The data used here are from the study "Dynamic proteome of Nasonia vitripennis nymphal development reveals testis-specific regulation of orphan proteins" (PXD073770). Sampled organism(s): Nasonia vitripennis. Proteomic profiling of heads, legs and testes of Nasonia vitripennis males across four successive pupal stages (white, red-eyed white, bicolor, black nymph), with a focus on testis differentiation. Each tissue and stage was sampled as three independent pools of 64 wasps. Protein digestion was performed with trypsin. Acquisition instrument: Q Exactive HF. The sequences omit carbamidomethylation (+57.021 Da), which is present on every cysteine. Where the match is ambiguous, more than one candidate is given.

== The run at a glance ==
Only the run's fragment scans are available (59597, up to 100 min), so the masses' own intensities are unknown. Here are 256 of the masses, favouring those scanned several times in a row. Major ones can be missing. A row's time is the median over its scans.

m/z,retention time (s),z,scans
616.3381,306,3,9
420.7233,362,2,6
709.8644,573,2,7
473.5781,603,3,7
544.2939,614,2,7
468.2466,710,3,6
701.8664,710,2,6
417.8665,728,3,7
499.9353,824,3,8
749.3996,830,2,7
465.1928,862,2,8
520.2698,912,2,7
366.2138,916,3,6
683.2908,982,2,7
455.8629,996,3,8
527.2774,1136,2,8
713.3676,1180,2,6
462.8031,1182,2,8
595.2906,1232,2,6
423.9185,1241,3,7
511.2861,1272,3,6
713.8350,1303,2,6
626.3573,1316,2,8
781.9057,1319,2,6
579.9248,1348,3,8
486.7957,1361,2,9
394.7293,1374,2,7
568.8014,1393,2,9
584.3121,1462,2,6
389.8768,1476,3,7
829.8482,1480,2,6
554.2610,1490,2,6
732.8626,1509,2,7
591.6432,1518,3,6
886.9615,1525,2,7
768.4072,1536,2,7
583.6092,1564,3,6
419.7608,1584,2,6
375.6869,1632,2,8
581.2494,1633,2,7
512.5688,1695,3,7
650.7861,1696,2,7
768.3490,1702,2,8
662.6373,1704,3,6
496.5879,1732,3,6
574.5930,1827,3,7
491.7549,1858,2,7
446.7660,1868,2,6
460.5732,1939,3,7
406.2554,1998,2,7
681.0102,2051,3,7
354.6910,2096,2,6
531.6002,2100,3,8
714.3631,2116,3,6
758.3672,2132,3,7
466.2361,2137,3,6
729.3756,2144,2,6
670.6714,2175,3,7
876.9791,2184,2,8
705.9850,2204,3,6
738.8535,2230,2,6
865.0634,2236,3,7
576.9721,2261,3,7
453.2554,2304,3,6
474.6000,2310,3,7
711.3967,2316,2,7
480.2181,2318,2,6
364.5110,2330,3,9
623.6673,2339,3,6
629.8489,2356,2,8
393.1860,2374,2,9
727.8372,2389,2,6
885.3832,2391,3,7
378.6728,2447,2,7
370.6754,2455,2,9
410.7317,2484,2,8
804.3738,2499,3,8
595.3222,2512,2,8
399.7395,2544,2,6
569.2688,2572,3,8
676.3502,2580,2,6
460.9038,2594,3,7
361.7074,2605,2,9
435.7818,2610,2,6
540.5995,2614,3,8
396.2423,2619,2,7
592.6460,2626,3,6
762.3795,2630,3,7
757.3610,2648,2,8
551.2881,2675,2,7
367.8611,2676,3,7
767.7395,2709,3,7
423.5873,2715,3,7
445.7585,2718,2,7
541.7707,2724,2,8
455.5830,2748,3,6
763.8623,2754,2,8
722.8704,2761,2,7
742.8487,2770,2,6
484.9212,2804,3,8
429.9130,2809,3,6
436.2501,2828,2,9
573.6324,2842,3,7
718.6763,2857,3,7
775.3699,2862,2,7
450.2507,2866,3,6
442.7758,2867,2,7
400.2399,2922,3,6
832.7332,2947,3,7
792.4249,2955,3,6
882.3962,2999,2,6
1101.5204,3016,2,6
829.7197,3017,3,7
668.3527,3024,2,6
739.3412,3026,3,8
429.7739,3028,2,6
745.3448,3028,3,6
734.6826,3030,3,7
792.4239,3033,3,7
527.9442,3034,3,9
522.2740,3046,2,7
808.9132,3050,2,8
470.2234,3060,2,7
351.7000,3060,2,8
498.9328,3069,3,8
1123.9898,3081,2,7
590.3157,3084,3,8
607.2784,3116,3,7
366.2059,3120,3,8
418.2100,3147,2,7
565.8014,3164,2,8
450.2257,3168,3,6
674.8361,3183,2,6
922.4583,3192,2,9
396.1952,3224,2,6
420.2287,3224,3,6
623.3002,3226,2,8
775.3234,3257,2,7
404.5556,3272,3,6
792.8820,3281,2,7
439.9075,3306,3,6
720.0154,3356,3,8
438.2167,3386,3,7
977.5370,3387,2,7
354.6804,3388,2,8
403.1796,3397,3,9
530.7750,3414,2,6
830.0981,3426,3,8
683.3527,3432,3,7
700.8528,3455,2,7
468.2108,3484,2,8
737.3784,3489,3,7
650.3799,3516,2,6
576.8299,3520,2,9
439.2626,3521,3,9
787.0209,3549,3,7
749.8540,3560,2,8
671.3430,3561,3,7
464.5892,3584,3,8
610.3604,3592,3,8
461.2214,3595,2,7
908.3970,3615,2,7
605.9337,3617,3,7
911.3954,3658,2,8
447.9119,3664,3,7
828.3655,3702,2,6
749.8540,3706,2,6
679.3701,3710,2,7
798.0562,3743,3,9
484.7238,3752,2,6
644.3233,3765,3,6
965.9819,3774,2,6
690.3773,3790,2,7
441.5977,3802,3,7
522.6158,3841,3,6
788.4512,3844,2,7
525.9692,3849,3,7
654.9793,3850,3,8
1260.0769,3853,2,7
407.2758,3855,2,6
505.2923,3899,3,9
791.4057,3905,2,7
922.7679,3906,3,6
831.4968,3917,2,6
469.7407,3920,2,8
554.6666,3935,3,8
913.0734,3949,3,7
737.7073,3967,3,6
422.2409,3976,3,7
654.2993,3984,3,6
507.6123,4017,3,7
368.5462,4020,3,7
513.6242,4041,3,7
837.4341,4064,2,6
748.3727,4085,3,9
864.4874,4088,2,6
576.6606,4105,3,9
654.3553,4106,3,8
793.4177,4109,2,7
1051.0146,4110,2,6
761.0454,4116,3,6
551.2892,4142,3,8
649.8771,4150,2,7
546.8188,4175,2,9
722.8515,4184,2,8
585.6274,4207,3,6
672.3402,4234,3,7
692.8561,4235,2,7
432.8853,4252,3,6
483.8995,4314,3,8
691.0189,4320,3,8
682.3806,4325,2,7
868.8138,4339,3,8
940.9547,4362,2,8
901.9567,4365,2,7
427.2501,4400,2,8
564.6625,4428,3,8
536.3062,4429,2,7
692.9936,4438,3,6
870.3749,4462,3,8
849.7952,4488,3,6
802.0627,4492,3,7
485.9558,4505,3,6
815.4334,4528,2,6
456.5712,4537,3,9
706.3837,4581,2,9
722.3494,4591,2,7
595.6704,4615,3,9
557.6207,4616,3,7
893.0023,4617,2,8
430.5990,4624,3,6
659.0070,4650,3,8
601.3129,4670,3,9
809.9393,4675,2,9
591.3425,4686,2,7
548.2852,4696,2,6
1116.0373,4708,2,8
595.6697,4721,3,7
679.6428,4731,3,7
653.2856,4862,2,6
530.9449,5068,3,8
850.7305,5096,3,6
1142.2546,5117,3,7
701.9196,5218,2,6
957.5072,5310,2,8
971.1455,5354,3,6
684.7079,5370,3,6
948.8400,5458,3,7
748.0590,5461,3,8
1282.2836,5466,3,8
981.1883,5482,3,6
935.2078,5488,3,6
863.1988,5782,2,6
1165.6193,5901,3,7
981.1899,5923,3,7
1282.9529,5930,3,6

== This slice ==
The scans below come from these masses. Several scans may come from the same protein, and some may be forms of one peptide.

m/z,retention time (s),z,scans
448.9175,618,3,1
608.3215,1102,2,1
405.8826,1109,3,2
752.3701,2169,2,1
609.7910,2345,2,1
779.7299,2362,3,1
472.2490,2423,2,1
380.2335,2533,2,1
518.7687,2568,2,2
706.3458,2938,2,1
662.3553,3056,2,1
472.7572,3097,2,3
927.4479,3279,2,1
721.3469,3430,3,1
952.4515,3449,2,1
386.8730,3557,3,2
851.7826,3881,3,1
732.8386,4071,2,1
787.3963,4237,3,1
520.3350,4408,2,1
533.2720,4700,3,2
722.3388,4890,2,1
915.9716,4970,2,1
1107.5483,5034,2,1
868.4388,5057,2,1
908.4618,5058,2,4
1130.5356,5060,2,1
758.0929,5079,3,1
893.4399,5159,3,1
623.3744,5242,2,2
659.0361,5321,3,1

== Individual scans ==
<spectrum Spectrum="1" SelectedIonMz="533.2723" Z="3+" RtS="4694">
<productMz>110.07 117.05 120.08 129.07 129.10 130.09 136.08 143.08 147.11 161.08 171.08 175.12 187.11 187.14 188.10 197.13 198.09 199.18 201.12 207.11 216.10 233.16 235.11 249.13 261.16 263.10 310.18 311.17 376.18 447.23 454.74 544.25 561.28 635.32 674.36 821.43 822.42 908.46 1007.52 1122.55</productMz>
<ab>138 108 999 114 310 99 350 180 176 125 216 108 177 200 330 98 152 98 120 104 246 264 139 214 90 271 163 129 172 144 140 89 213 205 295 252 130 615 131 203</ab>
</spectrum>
Fragment ions:
y1 +K: 147.11
y2 +Y: 310.18
y3 +H: 447.23
y4 +N: 561.28
y5 +L: 674.36
y6 +F: 821.43
y7 +S: 908.46
y7++: 454.74
y8 +V: 1007.52
y9 +D: 1122.55
y10++ +F: 635.32
b2 +NT: 216.10
y1-H2O: 129.10
y1-NH3: 130.09
y4-NH3: 544.25
b2-H2O: 198.09
b3-H2O: 311.17
a2: 188.10
VS internal: 187.11
SF-CO internal: 207.11
IF-CO internal: 233.16
SF internal: 235.11
IF internal: 261.16
FD internal: 263.10
IFD internal: 376.18
H immonium: 110.07
F immonium: 120.08
Y immonium: 136.08
Peptide call: NTIFDVSFLNHYK (near certain, 99%)

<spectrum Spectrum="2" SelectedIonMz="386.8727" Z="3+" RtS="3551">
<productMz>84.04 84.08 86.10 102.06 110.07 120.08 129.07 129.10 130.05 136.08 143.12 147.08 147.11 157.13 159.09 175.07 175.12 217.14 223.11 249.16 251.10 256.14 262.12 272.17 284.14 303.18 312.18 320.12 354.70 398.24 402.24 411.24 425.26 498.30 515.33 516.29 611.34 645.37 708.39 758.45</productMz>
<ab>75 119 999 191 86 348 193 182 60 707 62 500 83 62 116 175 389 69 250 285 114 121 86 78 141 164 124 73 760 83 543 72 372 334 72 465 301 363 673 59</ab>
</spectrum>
Fragment ions:
y1 +R: 175.12
y2 +H: 312.18
y3 +L: 425.26
y4 +W: 611.34
y5 +P: 708.39
y5++: 354.70
y6++ +L: 411.24
b2 +SS: 175.07
b3-H2O: 320.12
a2: 147.08
SY-CO internal: 223.11
SY internal: 251.10
PW-CO internal: 256.14
PW internal: 284.14
L/I immonium: 86.10
H immonium: 110.07
Y immonium: 136.08
W immonium: 159.09
Peptide call: SSYLPWLHR (near certain, 99%)
Likely interfering peptide: IRIDFIVQR/3 at m/z 387.24, with y2 303.18, y3 402.24, b4 498.30, y4 515.33, b5 645.37, b6 758.45

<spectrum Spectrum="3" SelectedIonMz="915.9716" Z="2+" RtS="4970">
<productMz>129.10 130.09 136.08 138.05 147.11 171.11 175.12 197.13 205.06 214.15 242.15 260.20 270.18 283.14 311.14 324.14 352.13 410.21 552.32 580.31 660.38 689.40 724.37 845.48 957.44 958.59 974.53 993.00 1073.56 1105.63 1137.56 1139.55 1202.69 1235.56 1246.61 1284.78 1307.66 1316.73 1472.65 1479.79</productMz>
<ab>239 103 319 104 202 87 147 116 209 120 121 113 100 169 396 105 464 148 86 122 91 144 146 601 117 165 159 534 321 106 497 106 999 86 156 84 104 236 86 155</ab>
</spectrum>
Fragment ions:
y1 +R: 175.12
y6: 689.40
y8 +GV: 845.48
y10 +FI: 1105.63
y11 +P: 1202.69
y12 +N: 1316.73
y13 +Y: 1479.79
b2 +M[Oxidation]G: 205.06
b3 +F: 352.13
a3: 324.14
IG internal: 171.11
IGV internal: 270.18
FY-CO internal: 283.14
FY internal: 311.14
Y immonium: 136.08
Peptide call: M[Oxidation]GFYNPFIGVTQSVVR (very likely, 90%)

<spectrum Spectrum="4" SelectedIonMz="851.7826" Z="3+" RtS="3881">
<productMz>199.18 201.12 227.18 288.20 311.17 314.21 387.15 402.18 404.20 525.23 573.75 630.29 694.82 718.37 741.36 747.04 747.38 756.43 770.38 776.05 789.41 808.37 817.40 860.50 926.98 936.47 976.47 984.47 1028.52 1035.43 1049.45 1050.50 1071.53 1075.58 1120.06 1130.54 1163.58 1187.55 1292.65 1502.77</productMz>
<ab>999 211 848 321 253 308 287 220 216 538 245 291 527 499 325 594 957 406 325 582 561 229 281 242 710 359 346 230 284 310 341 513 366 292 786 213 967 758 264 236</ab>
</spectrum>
Fragment ions:
y7: 860.50
y9 +SQ: 1075.58
y16++: 926.98
y19++ +SSD: 1071.53
y20++ +P: 1120.06
y20+++: 747.04
y21++ +S: 1163.58
y21+++: 776.05
b2 +LL: 227.18
b3 +S: 314.21
b12: 1292.65
a2: 199.18
PSSD internal: 387.15
y20+++ isotope: 747.38
Peptide call: LLSPSSDPEKHTNASQLLCDIVK picked at isotope +1 (very likely, 90%)

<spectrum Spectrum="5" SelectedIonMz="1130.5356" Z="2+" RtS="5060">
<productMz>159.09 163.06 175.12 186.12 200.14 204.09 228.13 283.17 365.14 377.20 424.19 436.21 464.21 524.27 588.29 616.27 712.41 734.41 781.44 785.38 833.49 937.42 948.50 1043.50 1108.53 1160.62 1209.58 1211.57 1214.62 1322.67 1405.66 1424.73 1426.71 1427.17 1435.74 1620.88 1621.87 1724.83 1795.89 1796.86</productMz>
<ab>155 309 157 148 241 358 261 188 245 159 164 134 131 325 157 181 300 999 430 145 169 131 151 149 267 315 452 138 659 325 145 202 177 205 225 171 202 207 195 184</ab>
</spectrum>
Fragment ions:
y3 +TEK: 377.20
y4 +F: 524.27
y6 +PI: 734.41
y8 +DV: 948.50
y9 +C: 1108.53
y10 +T: 1209.58
y11 +L: 1322.67
y12 +L: 1435.74
y14 +CE: 1724.83
b3 +YSN: 365.14
b4 +V: 464.21
Peptide call: YSNVACELLTCDVPIFTEK picked at isotope +1 (near certain, 99%)

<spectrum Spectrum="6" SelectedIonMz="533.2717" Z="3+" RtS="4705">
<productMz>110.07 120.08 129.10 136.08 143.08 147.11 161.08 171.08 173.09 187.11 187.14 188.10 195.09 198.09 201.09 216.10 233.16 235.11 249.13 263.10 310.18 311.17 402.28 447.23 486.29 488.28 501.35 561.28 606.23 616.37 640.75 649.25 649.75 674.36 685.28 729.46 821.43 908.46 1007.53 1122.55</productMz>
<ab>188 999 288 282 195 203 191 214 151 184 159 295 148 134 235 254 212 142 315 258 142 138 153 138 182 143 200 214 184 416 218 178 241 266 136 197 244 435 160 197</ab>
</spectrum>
The same precursor as scan 1 and at about the same time. The peaks in common include that scan's y2, y3, y4, y5, y6, y7, y8 and y9.
Fragment ions:
y1 +K: 147.11
y2 +Y: 310.18
y3 +H: 447.23
y4 +N: 561.28
y5 +L: 674.36
y6 +F: 821.43
y7 +S: 908.46
y8 +V: 1007.53
y9 +D: 1122.55
b2 +NT: 216.10
y1-H2O: 129.10
b2-H2O: 198.09
b3-H2O: 311.17
a2: 188.10
VS internal: 187.11
SF internal: 235.11
FD internal: 263.10
H immonium: 110.07
F immonium: 120.08
Y immonium: 136.08
Peptide call: NTIFDVSFLNHYK (near certain, 99%)

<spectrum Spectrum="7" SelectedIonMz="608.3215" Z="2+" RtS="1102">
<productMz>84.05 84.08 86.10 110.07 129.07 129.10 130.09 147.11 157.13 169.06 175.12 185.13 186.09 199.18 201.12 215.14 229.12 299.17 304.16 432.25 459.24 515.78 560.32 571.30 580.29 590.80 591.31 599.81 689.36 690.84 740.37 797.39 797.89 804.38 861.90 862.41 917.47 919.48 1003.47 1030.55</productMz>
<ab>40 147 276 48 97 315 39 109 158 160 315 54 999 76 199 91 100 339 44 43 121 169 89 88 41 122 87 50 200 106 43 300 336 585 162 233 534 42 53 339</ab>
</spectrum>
Fragment ions:
y1 +R: 175.12
y2 +E: 304.16
y3 +K: 432.25
y4 +Q: 560.32
y5 +E: 689.36
y6 +D: 804.38
y7 +L: 917.47
y7++: 459.24
y8 +L: 1030.55
y8++: 515.78
b2 +GQ: 186.09
b3 +L: 299.17
y9-NH3++: 571.30
b2-NH3: 169.06
p-NH3++: 599.81
LD-CO internal: 201.12
LD internal: 229.12
E-H2O immonium: 84.05
K-NH3 immonium: 84.08
L/I immonium: 86.10
Peptide call: GQLLDEQKER (near certain, 99%)

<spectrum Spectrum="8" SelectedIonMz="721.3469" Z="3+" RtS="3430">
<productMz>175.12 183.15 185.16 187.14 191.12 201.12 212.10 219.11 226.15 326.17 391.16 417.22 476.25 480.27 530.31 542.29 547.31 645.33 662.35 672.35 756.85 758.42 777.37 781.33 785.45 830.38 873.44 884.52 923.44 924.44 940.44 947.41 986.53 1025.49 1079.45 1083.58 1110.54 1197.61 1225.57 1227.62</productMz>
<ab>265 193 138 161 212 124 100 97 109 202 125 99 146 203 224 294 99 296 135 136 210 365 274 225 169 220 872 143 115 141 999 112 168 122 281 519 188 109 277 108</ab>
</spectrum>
Fragment ions:
y1 +R: 175.12
y3 +NQ: 417.22
y4 +I: 530.31
y5 +D: 645.33
y6 +L: 758.42
y7 +D: 873.44
y8 +L: 986.53
y9 +P: 1083.58
y9++: 542.29
y10 +N: 1197.61
b7: 781.33
b10 +PSN: 1079.45
b9-H2O: 947.41
NP internal: 212.10
PLD internal: 326.17
Peptide call: SGSCFKNPSNPLDLDINQR (near certain, 99%)

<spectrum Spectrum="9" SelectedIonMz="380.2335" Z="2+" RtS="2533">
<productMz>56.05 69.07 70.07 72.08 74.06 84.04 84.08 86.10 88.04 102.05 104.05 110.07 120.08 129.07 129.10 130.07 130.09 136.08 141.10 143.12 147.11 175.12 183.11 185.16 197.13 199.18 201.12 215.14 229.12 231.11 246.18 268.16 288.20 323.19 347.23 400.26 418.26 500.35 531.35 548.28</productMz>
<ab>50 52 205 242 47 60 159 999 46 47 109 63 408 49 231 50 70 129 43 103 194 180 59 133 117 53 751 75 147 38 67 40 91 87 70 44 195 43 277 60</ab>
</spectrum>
Fragment ions:
y1 +K: 147.11
y2 +V: 246.18
y3 +T: 347.23
y4 +A: 418.26
y5 +I: 531.35
b2 +DL: 229.12
y1-H2O: 129.10
y1-NH3: 130.09
y4-H2O: 400.26
a1: 88.04
a2: 201.12
V immonium: 72.08
T immonium: 74.06
K-NH3 immonium: 84.08
L/I immonium: 86.10
Peptide call: DLIATVK (near certain, 99%)

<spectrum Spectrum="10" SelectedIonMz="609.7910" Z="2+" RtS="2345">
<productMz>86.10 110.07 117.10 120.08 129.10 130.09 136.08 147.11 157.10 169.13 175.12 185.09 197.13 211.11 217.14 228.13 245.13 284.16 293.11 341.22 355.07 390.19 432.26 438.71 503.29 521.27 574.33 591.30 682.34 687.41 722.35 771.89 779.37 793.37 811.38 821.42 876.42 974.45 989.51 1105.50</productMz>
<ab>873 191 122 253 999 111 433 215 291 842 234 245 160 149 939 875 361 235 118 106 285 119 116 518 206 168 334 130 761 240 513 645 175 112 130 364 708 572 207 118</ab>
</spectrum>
Fragment ions:
y1 +K: 147.11
y6: 682.34
y7 +E: 811.38
y8 +Y: 974.45
b2 +IM: 245.13
y1-H2O: 129.10
y1-NH3: 130.09
y7-H2O: 793.37
b3-H2O: 390.19
a2: 217.14
L/I immonium: 86.10
Y immonium: 136.08
Peptide call: IMYEPTYSSK (near certain, 99%)
Likely interfering peptide: QVLPGMMERR/2 at m/z 608.82, with y1 175.12, b2 228.13, b3 341.22, y4 591.30, y6 779.37, y7 876.42, y8 989.51

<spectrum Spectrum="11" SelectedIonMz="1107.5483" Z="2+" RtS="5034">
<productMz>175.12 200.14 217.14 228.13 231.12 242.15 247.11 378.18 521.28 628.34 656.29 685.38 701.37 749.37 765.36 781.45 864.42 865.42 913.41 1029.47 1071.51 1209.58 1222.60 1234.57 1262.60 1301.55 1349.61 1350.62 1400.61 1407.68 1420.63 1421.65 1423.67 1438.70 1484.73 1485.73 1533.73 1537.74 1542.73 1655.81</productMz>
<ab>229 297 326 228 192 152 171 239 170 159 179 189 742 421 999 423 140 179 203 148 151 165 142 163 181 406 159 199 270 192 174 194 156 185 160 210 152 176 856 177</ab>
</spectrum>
Fragment ions:
y1 +R: 175.12
y13: 1542.73
y14 +L: 1655.81
Peptide call: VTTDAALPVDMTVSFNFETR (toss-up, 60%)

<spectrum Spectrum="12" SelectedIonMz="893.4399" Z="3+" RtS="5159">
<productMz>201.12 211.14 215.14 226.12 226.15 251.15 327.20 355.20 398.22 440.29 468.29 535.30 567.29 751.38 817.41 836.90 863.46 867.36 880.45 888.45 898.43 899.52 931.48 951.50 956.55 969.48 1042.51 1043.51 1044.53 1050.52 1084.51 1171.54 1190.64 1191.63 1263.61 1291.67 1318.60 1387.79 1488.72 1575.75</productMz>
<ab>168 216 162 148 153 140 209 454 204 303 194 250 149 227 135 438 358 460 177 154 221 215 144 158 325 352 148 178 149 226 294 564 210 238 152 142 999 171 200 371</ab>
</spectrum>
Fragment ions:
y5: 567.29
y8 +EAI: 880.45
y9 +Y: 1043.51
y11 +GY: 1263.61
b11: 1042.51
Peptide call: LGAEVDEASGIPQFGYYEAISSFAR picked at isotope +1 (toss-up, 60%)

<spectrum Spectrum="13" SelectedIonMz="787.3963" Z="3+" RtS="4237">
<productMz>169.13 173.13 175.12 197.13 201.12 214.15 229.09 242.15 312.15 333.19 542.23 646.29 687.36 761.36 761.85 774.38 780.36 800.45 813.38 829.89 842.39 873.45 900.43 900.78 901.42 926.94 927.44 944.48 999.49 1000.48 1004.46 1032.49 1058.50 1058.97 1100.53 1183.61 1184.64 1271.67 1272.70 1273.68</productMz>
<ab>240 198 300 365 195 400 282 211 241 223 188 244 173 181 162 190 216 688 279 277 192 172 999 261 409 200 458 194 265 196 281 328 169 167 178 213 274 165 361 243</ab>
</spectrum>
Fragment ions:
y1 +R: 175.12
y6: 813.38
y7 +S: 900.43
y8 +V: 999.49
y9 +T: 1100.53
b7: 687.36
b8 +L: 800.45
PVD internal: 312.15
Peptide call: KVTTDAALPVDM[Oxidation]TVSFNFETR picked at isotope +2 (very likely, 90%)

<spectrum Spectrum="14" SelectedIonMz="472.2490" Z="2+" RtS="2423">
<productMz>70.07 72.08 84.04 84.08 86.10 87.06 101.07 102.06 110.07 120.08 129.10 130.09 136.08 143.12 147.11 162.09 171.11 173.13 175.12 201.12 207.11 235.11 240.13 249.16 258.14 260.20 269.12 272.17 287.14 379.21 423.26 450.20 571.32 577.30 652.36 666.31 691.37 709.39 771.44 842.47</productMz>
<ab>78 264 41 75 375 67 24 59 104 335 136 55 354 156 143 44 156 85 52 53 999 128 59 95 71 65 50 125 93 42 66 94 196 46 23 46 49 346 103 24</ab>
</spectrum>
Fragment ions:
y1 +K: 147.11
y2 +I: 260.20
y3 +Y: 423.26
y5 +TQ: 652.36
y6 +G: 709.39
b2 +SF: 235.11
y1-H2O: 129.10
y1-NH3: 130.09
y6-H2O: 691.37
a2: 207.11
GTQ-H2O internal: 269.12
GTQ internal: 287.14
GTQY internal: 450.20
Q-NH3 immonium: 84.04
K-NH3 immonium: 84.08
L/I immonium: 86.10
Q immonium: 101.07
F immonium: 120.08
Y immonium: 136.08
Peptide call: SFGTQYIK (near certain, 99%)

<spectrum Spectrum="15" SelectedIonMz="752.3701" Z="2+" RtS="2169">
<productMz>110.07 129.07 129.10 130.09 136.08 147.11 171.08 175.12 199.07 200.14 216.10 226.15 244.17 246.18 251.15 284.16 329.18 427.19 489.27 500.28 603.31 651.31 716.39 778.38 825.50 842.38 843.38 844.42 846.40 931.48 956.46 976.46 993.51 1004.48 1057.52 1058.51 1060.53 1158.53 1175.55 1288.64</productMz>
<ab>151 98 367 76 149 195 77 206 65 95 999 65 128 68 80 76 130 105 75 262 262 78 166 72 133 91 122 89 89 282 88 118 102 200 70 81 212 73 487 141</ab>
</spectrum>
Fragment ions:
y1 +K: 147.11
y2 +V: 246.18
y4 +NE: 489.27
y5 +N: 603.31
y6 +I: 716.39
y8 +SQ: 931.48
y9 +E: 1060.53
y10 +D: 1175.55
y11 +I: 1288.64
b2 +TN: 216.10
b3 +I: 329.18
y1-H2O: 129.10
y1-NH3: 130.09
y10-NH3: 1158.53
b2-NH3: 199.07
b4-NH3: 427.19
Peptide call: TNIDESQINNEVK (near certain, 99%)

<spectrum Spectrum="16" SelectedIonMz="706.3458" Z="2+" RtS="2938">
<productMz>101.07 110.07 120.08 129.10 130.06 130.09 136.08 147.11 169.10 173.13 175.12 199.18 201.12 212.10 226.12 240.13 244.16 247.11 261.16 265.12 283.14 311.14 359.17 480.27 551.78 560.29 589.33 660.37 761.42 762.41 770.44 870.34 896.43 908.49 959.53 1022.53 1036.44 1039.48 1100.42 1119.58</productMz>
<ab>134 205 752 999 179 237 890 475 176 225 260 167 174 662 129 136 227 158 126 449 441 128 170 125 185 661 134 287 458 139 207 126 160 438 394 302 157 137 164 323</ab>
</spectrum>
Fragment ions:
y1 +K: 147.11
y6: 589.33
y7 +A: 660.37
y8 +T: 761.42
y9 +F: 908.49
y10 +N: 1022.53
y11 +P: 1119.58
y11++: 560.29
y1-H2O: 129.10
y1-NH3: 130.09
y11-NH3++: 551.78
a2: 265.12
PN internal: 212.10
PNF internal: 359.17
F immonium: 120.08
Y immonium: 136.08
Peptide call: EYPNFTANSGAIK (near certain, 99%)

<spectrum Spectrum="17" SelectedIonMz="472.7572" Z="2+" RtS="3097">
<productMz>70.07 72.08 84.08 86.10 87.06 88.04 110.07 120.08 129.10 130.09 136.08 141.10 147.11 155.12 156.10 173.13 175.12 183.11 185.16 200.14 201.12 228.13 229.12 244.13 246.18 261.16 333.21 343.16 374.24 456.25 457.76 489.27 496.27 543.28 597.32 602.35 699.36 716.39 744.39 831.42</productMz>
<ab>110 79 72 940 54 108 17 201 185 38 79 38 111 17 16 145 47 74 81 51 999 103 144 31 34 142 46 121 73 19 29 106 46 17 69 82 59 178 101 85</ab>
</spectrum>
Fragment ions:
y1 +K: 147.11
y2 +V: 246.18
y3 +S: 333.21
y4 +Y: 496.27
y5 +T: 597.32
y6 +F: 744.39
y7 +S: 831.42
b2 +LS: 201.12
y1-H2O: 129.10
y1-NH3: 130.09
b2-H2O: 183.11
a2: 173.13
V immonium: 72.08
K-NH3 immonium: 84.08
L/I immonium: 86.10
F immonium: 120.08
Y immonium: 136.08
Peptide call: LSFTYSVK (near certain, 99%)
Likely interfering peptide: DLNLDINK/2 at m/z 472.76, with b2 229.12, y2 261.16, b3 343.16, y3 374.24, b4 456.25, y4 489.27, y5 602.35, y6 716.39

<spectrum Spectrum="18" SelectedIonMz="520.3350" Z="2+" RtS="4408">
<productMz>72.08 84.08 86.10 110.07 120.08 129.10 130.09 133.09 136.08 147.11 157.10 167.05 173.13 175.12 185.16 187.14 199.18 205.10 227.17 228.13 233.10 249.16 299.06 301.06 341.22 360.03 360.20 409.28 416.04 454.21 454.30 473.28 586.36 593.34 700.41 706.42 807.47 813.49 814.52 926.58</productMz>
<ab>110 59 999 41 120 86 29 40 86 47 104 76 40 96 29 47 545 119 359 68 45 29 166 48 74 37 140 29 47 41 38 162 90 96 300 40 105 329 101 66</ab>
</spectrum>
Fragment ions:
y1 +R: 175.12
y3 +GQ: 360.20
y4 +L: 473.28
y5 +L: 586.36
y6 +N: 700.41
y7 +I: 813.49
y8 +L: 926.58
b2 +IL: 227.17
b4 +IN: 454.30
a2: 199.18
IN internal: 228.13
LIN internal: 341.22
L/I immonium: 86.10
Peptide call: ILINLLGQR (near certain, 99%)

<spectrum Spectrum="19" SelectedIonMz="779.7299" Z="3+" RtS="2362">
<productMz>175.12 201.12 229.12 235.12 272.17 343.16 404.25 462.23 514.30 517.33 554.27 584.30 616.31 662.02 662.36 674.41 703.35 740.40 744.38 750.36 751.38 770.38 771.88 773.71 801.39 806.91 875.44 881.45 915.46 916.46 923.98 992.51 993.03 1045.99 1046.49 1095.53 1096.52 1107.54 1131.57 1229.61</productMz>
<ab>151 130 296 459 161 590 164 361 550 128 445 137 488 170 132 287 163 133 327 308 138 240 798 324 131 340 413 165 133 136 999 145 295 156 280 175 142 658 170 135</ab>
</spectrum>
Fragment ions:
y5: 514.30
y7 +TE: 744.38
y8 +H: 881.45
y10 +PE: 1107.54
y10++: 554.27
y13++ +TYK: 750.36
y14++ +I: 806.91
y15++ +H: 875.44
y16++ +P: 923.98
y18+++ +NF: 703.35
b2 +LD: 229.12
b3 +N: 343.16
b10: 1229.61
b18++: 1045.99
b19++ +V: 1095.53
y16-NH3++: 915.46
a2: 201.12
p-NH3+++: 773.71
PH internal: 235.12
PHITYK internal: 740.40
b18++ isotope: 1046.49
Peptide call: LDNFPHITYKPEHTEPGNVK picked at isotope +1 (near certain, 99%)

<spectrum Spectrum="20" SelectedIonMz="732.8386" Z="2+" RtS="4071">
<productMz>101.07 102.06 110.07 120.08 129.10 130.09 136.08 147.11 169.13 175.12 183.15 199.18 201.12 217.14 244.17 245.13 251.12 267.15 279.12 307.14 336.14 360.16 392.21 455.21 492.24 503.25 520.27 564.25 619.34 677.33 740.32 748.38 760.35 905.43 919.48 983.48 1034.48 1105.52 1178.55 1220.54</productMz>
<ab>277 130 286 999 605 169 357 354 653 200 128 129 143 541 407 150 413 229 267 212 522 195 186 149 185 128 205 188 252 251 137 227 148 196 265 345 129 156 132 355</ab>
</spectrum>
Fragment ions:
y1 +K: 147.11
y2 +C: 307.14
y4 +QE: 564.25
y5 +L: 677.33
y7 +DI: 905.43
y8 +E: 1034.48
y9 +A: 1105.52
y10 +D: 1220.54
b2 +LM: 245.13
b3 +D: 360.16
y1-H2O: 129.10
y1-NH3: 130.09
a2: 217.14
Q immonium: 101.07
E immonium: 102.06
Peptide call: LMDAEDILQECK (near certain, 99%)

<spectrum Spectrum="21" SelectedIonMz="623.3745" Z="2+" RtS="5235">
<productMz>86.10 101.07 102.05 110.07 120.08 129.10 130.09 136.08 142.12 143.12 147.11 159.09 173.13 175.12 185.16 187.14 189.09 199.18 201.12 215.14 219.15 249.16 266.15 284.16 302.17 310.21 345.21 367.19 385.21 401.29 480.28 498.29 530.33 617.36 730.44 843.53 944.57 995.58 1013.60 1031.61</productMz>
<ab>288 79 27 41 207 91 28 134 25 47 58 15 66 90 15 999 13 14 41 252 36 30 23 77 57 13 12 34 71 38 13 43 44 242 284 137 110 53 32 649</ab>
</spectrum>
Fragment ions:
y1 +R: 175.12
y3 +LL: 401.29
y4 +E: 530.33
y5 +S: 617.36
y6 +I: 730.44
y7 +L: 843.53
y8 +T: 944.57
y9 +S: 1031.61
b2 +TI: 215.14
b3 +S: 302.17
y9-H2O: 1013.60
b3-H2O: 284.16
b4-H2O: 385.21
b5-H2O: 498.29
a2: 187.14
IS-CO internal: 173.13
ST internal: 189.09
IS internal: 201.12
L/I immonium: 86.10
E immonium: 102.05
Peptide call: TISTLISELLR (near certain, 99%)

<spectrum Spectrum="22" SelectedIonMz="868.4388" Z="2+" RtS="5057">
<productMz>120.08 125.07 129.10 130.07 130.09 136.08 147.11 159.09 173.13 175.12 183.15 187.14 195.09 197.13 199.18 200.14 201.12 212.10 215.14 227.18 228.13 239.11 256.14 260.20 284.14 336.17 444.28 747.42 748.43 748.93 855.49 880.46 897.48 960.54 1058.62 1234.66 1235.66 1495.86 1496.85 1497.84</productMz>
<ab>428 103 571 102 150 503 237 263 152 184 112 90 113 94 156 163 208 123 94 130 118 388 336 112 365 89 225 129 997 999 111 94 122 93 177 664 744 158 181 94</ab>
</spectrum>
Fragment ions:
y1 +R: 175.12
y6: 747.42
y10: 1234.66
Y immonium: 136.08
W immonium: 159.09
y6 isotope: 748.43
y10 isotope: 1235.66
Peptide call: SEPWPNYLMIISQR picked at isotope +2 (toss-up, 50%) / PGGPPRSYPGGPPRGMR (long shot, 10%)

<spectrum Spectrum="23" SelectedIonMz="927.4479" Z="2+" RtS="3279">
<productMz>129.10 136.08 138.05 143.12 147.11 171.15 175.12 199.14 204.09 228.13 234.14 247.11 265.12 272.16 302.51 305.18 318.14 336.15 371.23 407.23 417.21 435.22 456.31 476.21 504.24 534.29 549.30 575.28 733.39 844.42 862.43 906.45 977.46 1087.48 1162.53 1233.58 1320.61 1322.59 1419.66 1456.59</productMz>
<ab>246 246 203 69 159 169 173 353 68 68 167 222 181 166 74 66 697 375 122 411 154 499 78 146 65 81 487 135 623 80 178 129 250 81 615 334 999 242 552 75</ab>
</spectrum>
Fragment ions:
y1 +K: 147.11
y2 +S: 234.14
y3 +A: 305.18
y5 +PF: 549.30
y7 +PS: 733.39
y8 +E: 862.43
y9 +D: 977.46
y11 +GQ: 1162.53
y12 +A: 1233.58
y13 +S: 1320.61
y14 +V: 1419.66
b2 +YT: 265.12
b3 +A: 336.15
b4 +V: 435.22
b5 +V: 534.29
y1-H2O: 129.10
y8-H2O: 844.42
b2-H2O: 247.11
b3-H2O: 318.14
b4-H2O: 417.21
a4: 407.23
VV-CO internal: 171.15
VV internal: 199.14
TAV internal: 272.16
TAVV internal: 371.23
Y immonium: 136.08
Peptide call: YTAVVSAGQDEPSPFASK (near certain, 99%)

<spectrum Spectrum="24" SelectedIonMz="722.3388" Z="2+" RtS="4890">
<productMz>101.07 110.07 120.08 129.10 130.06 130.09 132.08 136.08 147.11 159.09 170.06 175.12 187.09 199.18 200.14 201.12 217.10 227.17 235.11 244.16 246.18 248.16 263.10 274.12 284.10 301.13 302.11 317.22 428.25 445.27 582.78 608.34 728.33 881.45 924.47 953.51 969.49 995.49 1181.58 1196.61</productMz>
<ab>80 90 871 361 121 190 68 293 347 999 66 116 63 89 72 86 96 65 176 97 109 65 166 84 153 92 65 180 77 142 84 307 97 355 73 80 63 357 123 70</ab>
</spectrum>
Fragment ions:
y1 +K: 147.11
y2 +V: 246.18
y3 +A: 317.22
y4 +Q: 445.27
y5 +Y: 608.34
y7 +CL: 881.45
y8 +N: 995.49
y9 +W: 1181.58
b2 +FD: 263.10
y1-H2O: 129.10
y1-NH3: 130.09
y4-NH3: 428.25
y9-NH3++: 582.78
a2: 235.11
WN internal: 301.13
Q immonium: 101.07
F immonium: 120.08
Y immonium: 136.08
W immonium: 159.09
Peptide call: FDWNCLYQAVK (near certain, 99%)

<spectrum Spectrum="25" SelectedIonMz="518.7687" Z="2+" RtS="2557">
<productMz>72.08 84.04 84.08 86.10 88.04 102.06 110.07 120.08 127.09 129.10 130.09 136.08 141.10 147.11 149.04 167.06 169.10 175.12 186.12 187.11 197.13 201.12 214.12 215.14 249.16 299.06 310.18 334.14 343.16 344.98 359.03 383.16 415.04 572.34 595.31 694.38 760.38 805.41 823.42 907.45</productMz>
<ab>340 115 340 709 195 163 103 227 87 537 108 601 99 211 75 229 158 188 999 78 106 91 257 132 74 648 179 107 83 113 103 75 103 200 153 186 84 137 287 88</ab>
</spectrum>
Fragment ions:
y1 +K: 147.11
y2 +Y: 310.18
y5 +GDI: 595.31
y6 +V: 694.38
y7 +E: 823.42
b2 +NV: 214.12
b3 +E: 343.16
y1-H2O: 129.10
y1-NH3: 130.09
y7-H2O: 805.41
a2: 186.12
V immonium: 72.08
E-H2O immonium: 84.04
K-NH3 immonium: 84.08
L/I immonium: 86.10
D immonium: 88.04
E immonium: 102.06
Y immonium: 136.08
Peptide call: NVEVGDIYK (near certain, 99%)

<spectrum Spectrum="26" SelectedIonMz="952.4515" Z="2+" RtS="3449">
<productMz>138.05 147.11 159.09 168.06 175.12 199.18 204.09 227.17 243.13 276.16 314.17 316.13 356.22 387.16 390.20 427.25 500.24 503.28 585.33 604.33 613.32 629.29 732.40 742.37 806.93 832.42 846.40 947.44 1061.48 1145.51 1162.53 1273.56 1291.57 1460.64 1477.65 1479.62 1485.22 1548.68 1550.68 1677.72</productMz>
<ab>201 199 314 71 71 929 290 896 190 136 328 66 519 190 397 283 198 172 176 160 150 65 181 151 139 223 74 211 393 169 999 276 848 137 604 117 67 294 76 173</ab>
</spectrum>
Fragment ions:
y1 +K: 147.11
y2 +E: 276.16
y3 +N: 390.20
y4 +L: 503.28
y5 +T: 604.33
y7 +NN: 832.42
y8 +D: 947.44
y9 +N: 1061.48
y10 +T: 1162.53
y11 +E: 1291.57
y12 +W: 1477.65
y13 +A: 1548.68
y14 +E: 1677.72
b2 +IL: 227.17
b3 +E: 356.22
b4 +A: 427.25
b5 +W: 613.32
b6 +E: 742.37
y10-NH3: 1145.51
y11-H2O: 1273.56
y12-NH3: 1460.64
a2: 199.18
LE internal: 243.13
LEA internal: 314.17
WE internal: 316.13
EAW internal: 387.16
W immonium: 159.09
Peptide call: ILEAWETNDNNTLNEK (near certain, 99%)

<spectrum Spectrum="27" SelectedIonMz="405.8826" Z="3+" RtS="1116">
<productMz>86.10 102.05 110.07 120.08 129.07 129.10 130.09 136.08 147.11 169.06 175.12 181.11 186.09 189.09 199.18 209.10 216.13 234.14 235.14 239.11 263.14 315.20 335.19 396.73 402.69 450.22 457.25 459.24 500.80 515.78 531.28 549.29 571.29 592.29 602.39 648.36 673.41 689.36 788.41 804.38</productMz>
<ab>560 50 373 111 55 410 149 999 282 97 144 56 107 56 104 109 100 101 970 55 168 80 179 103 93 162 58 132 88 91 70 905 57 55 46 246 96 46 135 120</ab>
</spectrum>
Same neutral mass as scan 7, in a different charge state and at about the same time. The peaks in common include that scan's b2, y1, y5, y6, y7++ and y8++.
Fragment ions:
y1 +R: 175.12
y5: 689.36
y6 +D: 804.38
y6++: 402.69
y7++ +L: 459.24
y8++ +L: 515.78
b2 +GQ: 186.09
y9-NH3++: 571.29
b2-NH3: 169.06
L/I immonium: 86.10
E immonium: 102.05
Peptide call: GQLLDEQKER (near certain, 99%)

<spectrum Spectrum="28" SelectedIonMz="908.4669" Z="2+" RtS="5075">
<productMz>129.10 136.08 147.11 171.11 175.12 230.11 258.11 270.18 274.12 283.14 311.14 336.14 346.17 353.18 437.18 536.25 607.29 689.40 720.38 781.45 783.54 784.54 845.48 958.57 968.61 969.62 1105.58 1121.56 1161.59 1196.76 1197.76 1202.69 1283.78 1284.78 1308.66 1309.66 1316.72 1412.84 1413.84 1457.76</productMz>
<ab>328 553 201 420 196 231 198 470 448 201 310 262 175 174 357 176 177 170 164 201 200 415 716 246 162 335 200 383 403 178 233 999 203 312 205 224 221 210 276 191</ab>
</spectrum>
Fragment ions:
y1 +R: 175.12
y6: 689.40
y8 +GV: 845.48
y9 +I: 958.57
y11 +PF: 1202.69
y12 +N: 1316.72
b3 +MGF: 336.14
IGV internal: 270.18
Y immonium: 136.08
Peptide call: MGFYNPFIGVTQSVVR picked at isotope +1 (very likely, 90%)

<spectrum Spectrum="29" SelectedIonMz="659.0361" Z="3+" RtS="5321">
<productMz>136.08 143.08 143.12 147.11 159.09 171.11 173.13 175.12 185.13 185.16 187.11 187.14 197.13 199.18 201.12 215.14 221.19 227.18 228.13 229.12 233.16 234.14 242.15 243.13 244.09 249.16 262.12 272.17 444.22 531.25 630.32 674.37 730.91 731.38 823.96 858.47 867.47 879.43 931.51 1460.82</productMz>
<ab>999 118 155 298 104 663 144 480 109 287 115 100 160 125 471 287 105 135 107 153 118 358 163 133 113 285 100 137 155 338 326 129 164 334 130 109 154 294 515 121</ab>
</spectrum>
Fragment ions:
y2 +KS: 234.14
y12++: 674.37
y13 +L: 1460.82
y13++: 730.91
y15++ +SV: 823.96
y16++ +S: 867.47
y18++ +GA: 931.51
b2 +IG: 171.11
b3 +A: 242.15
y16-H2O++: 858.47
a2: 143.12
Peptide call: IGASSVLDDIIKTVDTLKS (very likely, 90%)

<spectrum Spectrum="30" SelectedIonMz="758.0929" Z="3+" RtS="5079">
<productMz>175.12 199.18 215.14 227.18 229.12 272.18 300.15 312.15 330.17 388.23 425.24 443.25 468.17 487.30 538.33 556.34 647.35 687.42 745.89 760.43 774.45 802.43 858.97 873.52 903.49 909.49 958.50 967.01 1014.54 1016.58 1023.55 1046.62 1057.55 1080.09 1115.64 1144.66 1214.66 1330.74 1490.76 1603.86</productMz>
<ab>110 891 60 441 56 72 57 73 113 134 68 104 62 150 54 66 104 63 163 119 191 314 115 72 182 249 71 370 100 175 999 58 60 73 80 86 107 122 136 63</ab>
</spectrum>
Fragment ions:
y1 +R: 175.12
y4 +GGV: 388.23
y5 +V: 487.30
y8 +SSI: 774.45
y9 +E: 903.49
y10 +L: 1016.58
y11 +K: 1144.66
y13 +GE: 1330.74
y14 +C: 1490.76
y14++: 745.89
y15 +L: 1603.86
y15++: 802.43
y16++ +I: 858.97
y17++ +T: 909.49
y18++ +D: 967.01
y19++ +L: 1023.55
y20++ +I: 1080.09
b2 +LI: 227.18
b5 +LDT: 556.34
y19-H2O++: 1014.54
b5-H2O: 538.33
a2: 199.18
TI internal: 215.14
LD internal: 229.12
LDT-H2O internal: 312.15
LDT internal: 330.17
ILDT internal: 443.25
Peptide call: LILDTILCGEKLESSIVGGVR (near certain, 99%)
Likely interfering peptide: GELVELLISSNIAR/2 at m/z 757.43, with b3 300.15, y6 647.35, y7 760.43, y8 873.52, y10 1115.64

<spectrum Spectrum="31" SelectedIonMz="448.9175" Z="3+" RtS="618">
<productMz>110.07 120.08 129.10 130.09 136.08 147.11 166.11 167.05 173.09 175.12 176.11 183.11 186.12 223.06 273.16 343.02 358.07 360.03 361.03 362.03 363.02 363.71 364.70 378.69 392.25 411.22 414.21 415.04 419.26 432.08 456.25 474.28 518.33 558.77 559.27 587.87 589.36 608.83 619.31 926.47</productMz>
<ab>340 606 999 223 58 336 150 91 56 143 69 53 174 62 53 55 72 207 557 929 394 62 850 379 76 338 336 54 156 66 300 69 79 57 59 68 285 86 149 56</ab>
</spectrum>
Fragment ions:
y1 +K: 147.11
y4 +SGK: 419.26
y5 +V: 518.33
y6 +A: 589.36
y7++ +H: 363.71
b4: 456.25
b5 +Y: 619.31
b6++ +H: 378.69
b7++ +A: 414.21
b8 +V: 926.47
y1-H2O: 129.10
y1-NH3: 130.09
SGK internal: 273.16
H immonium: 110.07
Y immonium: 136.08
Peptide call: AIRDYHAVSGKK (near certain, 99%)

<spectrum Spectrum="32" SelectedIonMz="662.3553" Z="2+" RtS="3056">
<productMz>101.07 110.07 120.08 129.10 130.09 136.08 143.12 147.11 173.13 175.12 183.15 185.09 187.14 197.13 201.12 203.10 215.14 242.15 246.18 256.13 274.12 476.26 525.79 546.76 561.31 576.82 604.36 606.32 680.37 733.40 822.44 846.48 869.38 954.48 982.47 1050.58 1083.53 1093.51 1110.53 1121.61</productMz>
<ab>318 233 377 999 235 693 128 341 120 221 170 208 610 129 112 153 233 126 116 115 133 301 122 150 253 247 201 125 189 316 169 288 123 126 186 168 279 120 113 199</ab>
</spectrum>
Fragment ions:
y1 +R: 175.12
y4 +PFG: 476.26
y5 +K: 604.36
y6 +E: 733.40
y7 +L: 846.48
y9 +GF: 1050.58
y9++: 525.79
y10 +A: 1121.61
y10++: 561.31
b2 +TT: 203.10
b2-H2O: 185.09
b3-H2O: 256.13
F immonium: 120.08
Peptide call: TTAGFLEKPFGR (near certain, 99%)

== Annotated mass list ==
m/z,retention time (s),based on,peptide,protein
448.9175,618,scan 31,AIRDYHAVSGKK,deoxyribose-phosphate aldolase (A0A7M7LR85)
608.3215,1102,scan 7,GQLLDEQKER,Vitellogenin domain-containing protein (A0A7M7G7H4)
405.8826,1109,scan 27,GQLLDEQKER,Vitellogenin domain-containing protein (A0A7M7G7H4)
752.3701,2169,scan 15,TNIDESQINNEVK,deoxyribose-phosphate aldolase (A0A7M7LR85)
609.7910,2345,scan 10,IMYEPTYSSK,Vitellogenin domain-containing protein (A0A7M7G7H4)
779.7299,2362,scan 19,LDNFPHITYKPEHTEPGNVK picked at isotope +1,Vitellogenin domain-containing protein (A0A7M7G7H4)
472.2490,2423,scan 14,SFGTQYIK,Vitellogenin domain-containing protein (A0A7M7G7H4)
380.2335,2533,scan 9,DLIATVK,Vitellogenin domain-containing protein (A0A7M7G7H4)
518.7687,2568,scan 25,NVEVGDIYK,Vitellogenin domain-containing protein (A0A7M7G7H4)
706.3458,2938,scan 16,EYPNFTANSGAIK,Vitellogenin domain-containing protein (A0A7M7G7H4)
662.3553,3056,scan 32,TTAGFLEKPFGR,Serine/threonine-protein phosphatase 6 regulatory subunit 3 (A0A7M7TBR5)
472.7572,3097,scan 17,LSFTYSVK,Vitellogenin domain-containing protein (A0A7M7G7H4)
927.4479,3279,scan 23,YTAVVSAGQDEPSPFASK,Vitellogenin domain-containing protein (A0A7M7G7H4)
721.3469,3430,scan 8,SGSCFKNPSNPLDLDINQR,Vitellogenin domain-containing protein (A0A7M7G7H4)
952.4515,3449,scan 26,ILEAWETNDNNTLNEK,Serine/threonine-protein phosphatase 6 regulatory subunit 3 (A0A7M7TBR5)
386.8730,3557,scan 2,SSYLPWLHR,Vitellogenin domain-containing protein (A0A7M7G7H4)
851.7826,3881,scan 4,LLSPSSDPEKHTNASQLLCDIVK picked at isotope +1,Serine/threonine-protein phosphatase 6 regulatory subunit 3 (A0A7M7TBR5)
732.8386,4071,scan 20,LMDAEDILQECK,Serine/threonine-protein phosphatase 6 regulatory subunit 3 (A0A7M7TBR5)
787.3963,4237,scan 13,KVTTDAALPVDM[Oxidation]TVSFNFETR picked at isotope +2,Vitellogenin domain-containing protein (A0A7M7G7H4)
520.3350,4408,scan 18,ILINLLGQR,Serine/threonine-protein phosphatase 6 regulatory subunit 3 (A0A7M7TBR5)
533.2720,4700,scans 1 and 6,NTIFDVSFLNHYK,Vitellogenin domain-containing protein (A0A7M7G7H4)
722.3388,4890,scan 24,FDWNCLYQAVK,Vitellogenin domain-containing protein (A0A7M7G7H4)
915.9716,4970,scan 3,M[Oxidation]GFYNPFIGVTQSVVR,Vitellogenin domain-containing protein (A0A7M7G7H4)
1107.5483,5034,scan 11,VTTDAALPVDMTVSFNFETR (uncertain),"Vitellogenin domain-containing protein (A0A7M7G7H4), if the peptide is right"
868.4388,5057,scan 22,SEPWPNYLMIISQR picked at isotope +2 (uncertain),"Vitellogenin domain-containing protein (A0A7M7G7H4), if the peptide is right"
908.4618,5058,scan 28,MGFYNPFIGVTQSVVR picked at isotope +1,Vitellogenin domain-containing protein (A0A7M7G7H4)
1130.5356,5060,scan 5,YSNVACELLTCDVPIFTEK picked at isotope +1,Serine/threonine-protein phosphatase 6 regulatory subunit 3 (A0A7M7TBR5)
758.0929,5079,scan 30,LILDTILCGEKLESSIVGGVR,Serine/threonine-protein phosphatase 6 regulatory subunit 3 (A0A7M7TBR5)
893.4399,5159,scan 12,LGAEVDEASGIPQFGYYEAISSFAR picked at isotope +1 (uncertain),"Vitellogenin domain-containing protein (A0A7M7G7H4), if the peptide is right"
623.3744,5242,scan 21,TISTLISELLR,Vitellogenin domain-containing protein (A0A7M7G7H4)
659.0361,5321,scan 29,IGASSVLDDIIKTVDTLKS,deoxyribose-phosphate aldolase (A0A7M7LR85)

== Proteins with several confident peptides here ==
- Scans 1, 2, 3, 6, 7, 8, 9, 10, 13, 14, 16, 17, 19, 21, 23, 24, 25, 27 and 28: 16 peptides of Vitellogenin domain-containing protein (A0A7M7G7H4). These scans cover residues 51-68, 267-283, 343-349, 519-528, 537-545, 747-757, 840-852, 906-942, 1164-1176, 1208-1217, 1224-1253 and 1286-1313 of its 1525 residues. Scans 11, 12 and 22 may belong here too.
- Scans 4, 5, 18, 20, 26, 30 and 32: 7 peptides of Serine/threonine-protein phosphatase 6 regulatory subunit 3 (A0A7M7TBR5). These scans cover residues 61-72, 111-129, 243-265, 290-319, 372-383 and 466-481 of its 869 residues.
- Scans 15, 29 and 31: 3 peptides of deoxyribose-phosphate aldolase (100113522, A0A7M7LR85). These scans cover residues 18-30, 237-248 and 286-304 of its 304 residues.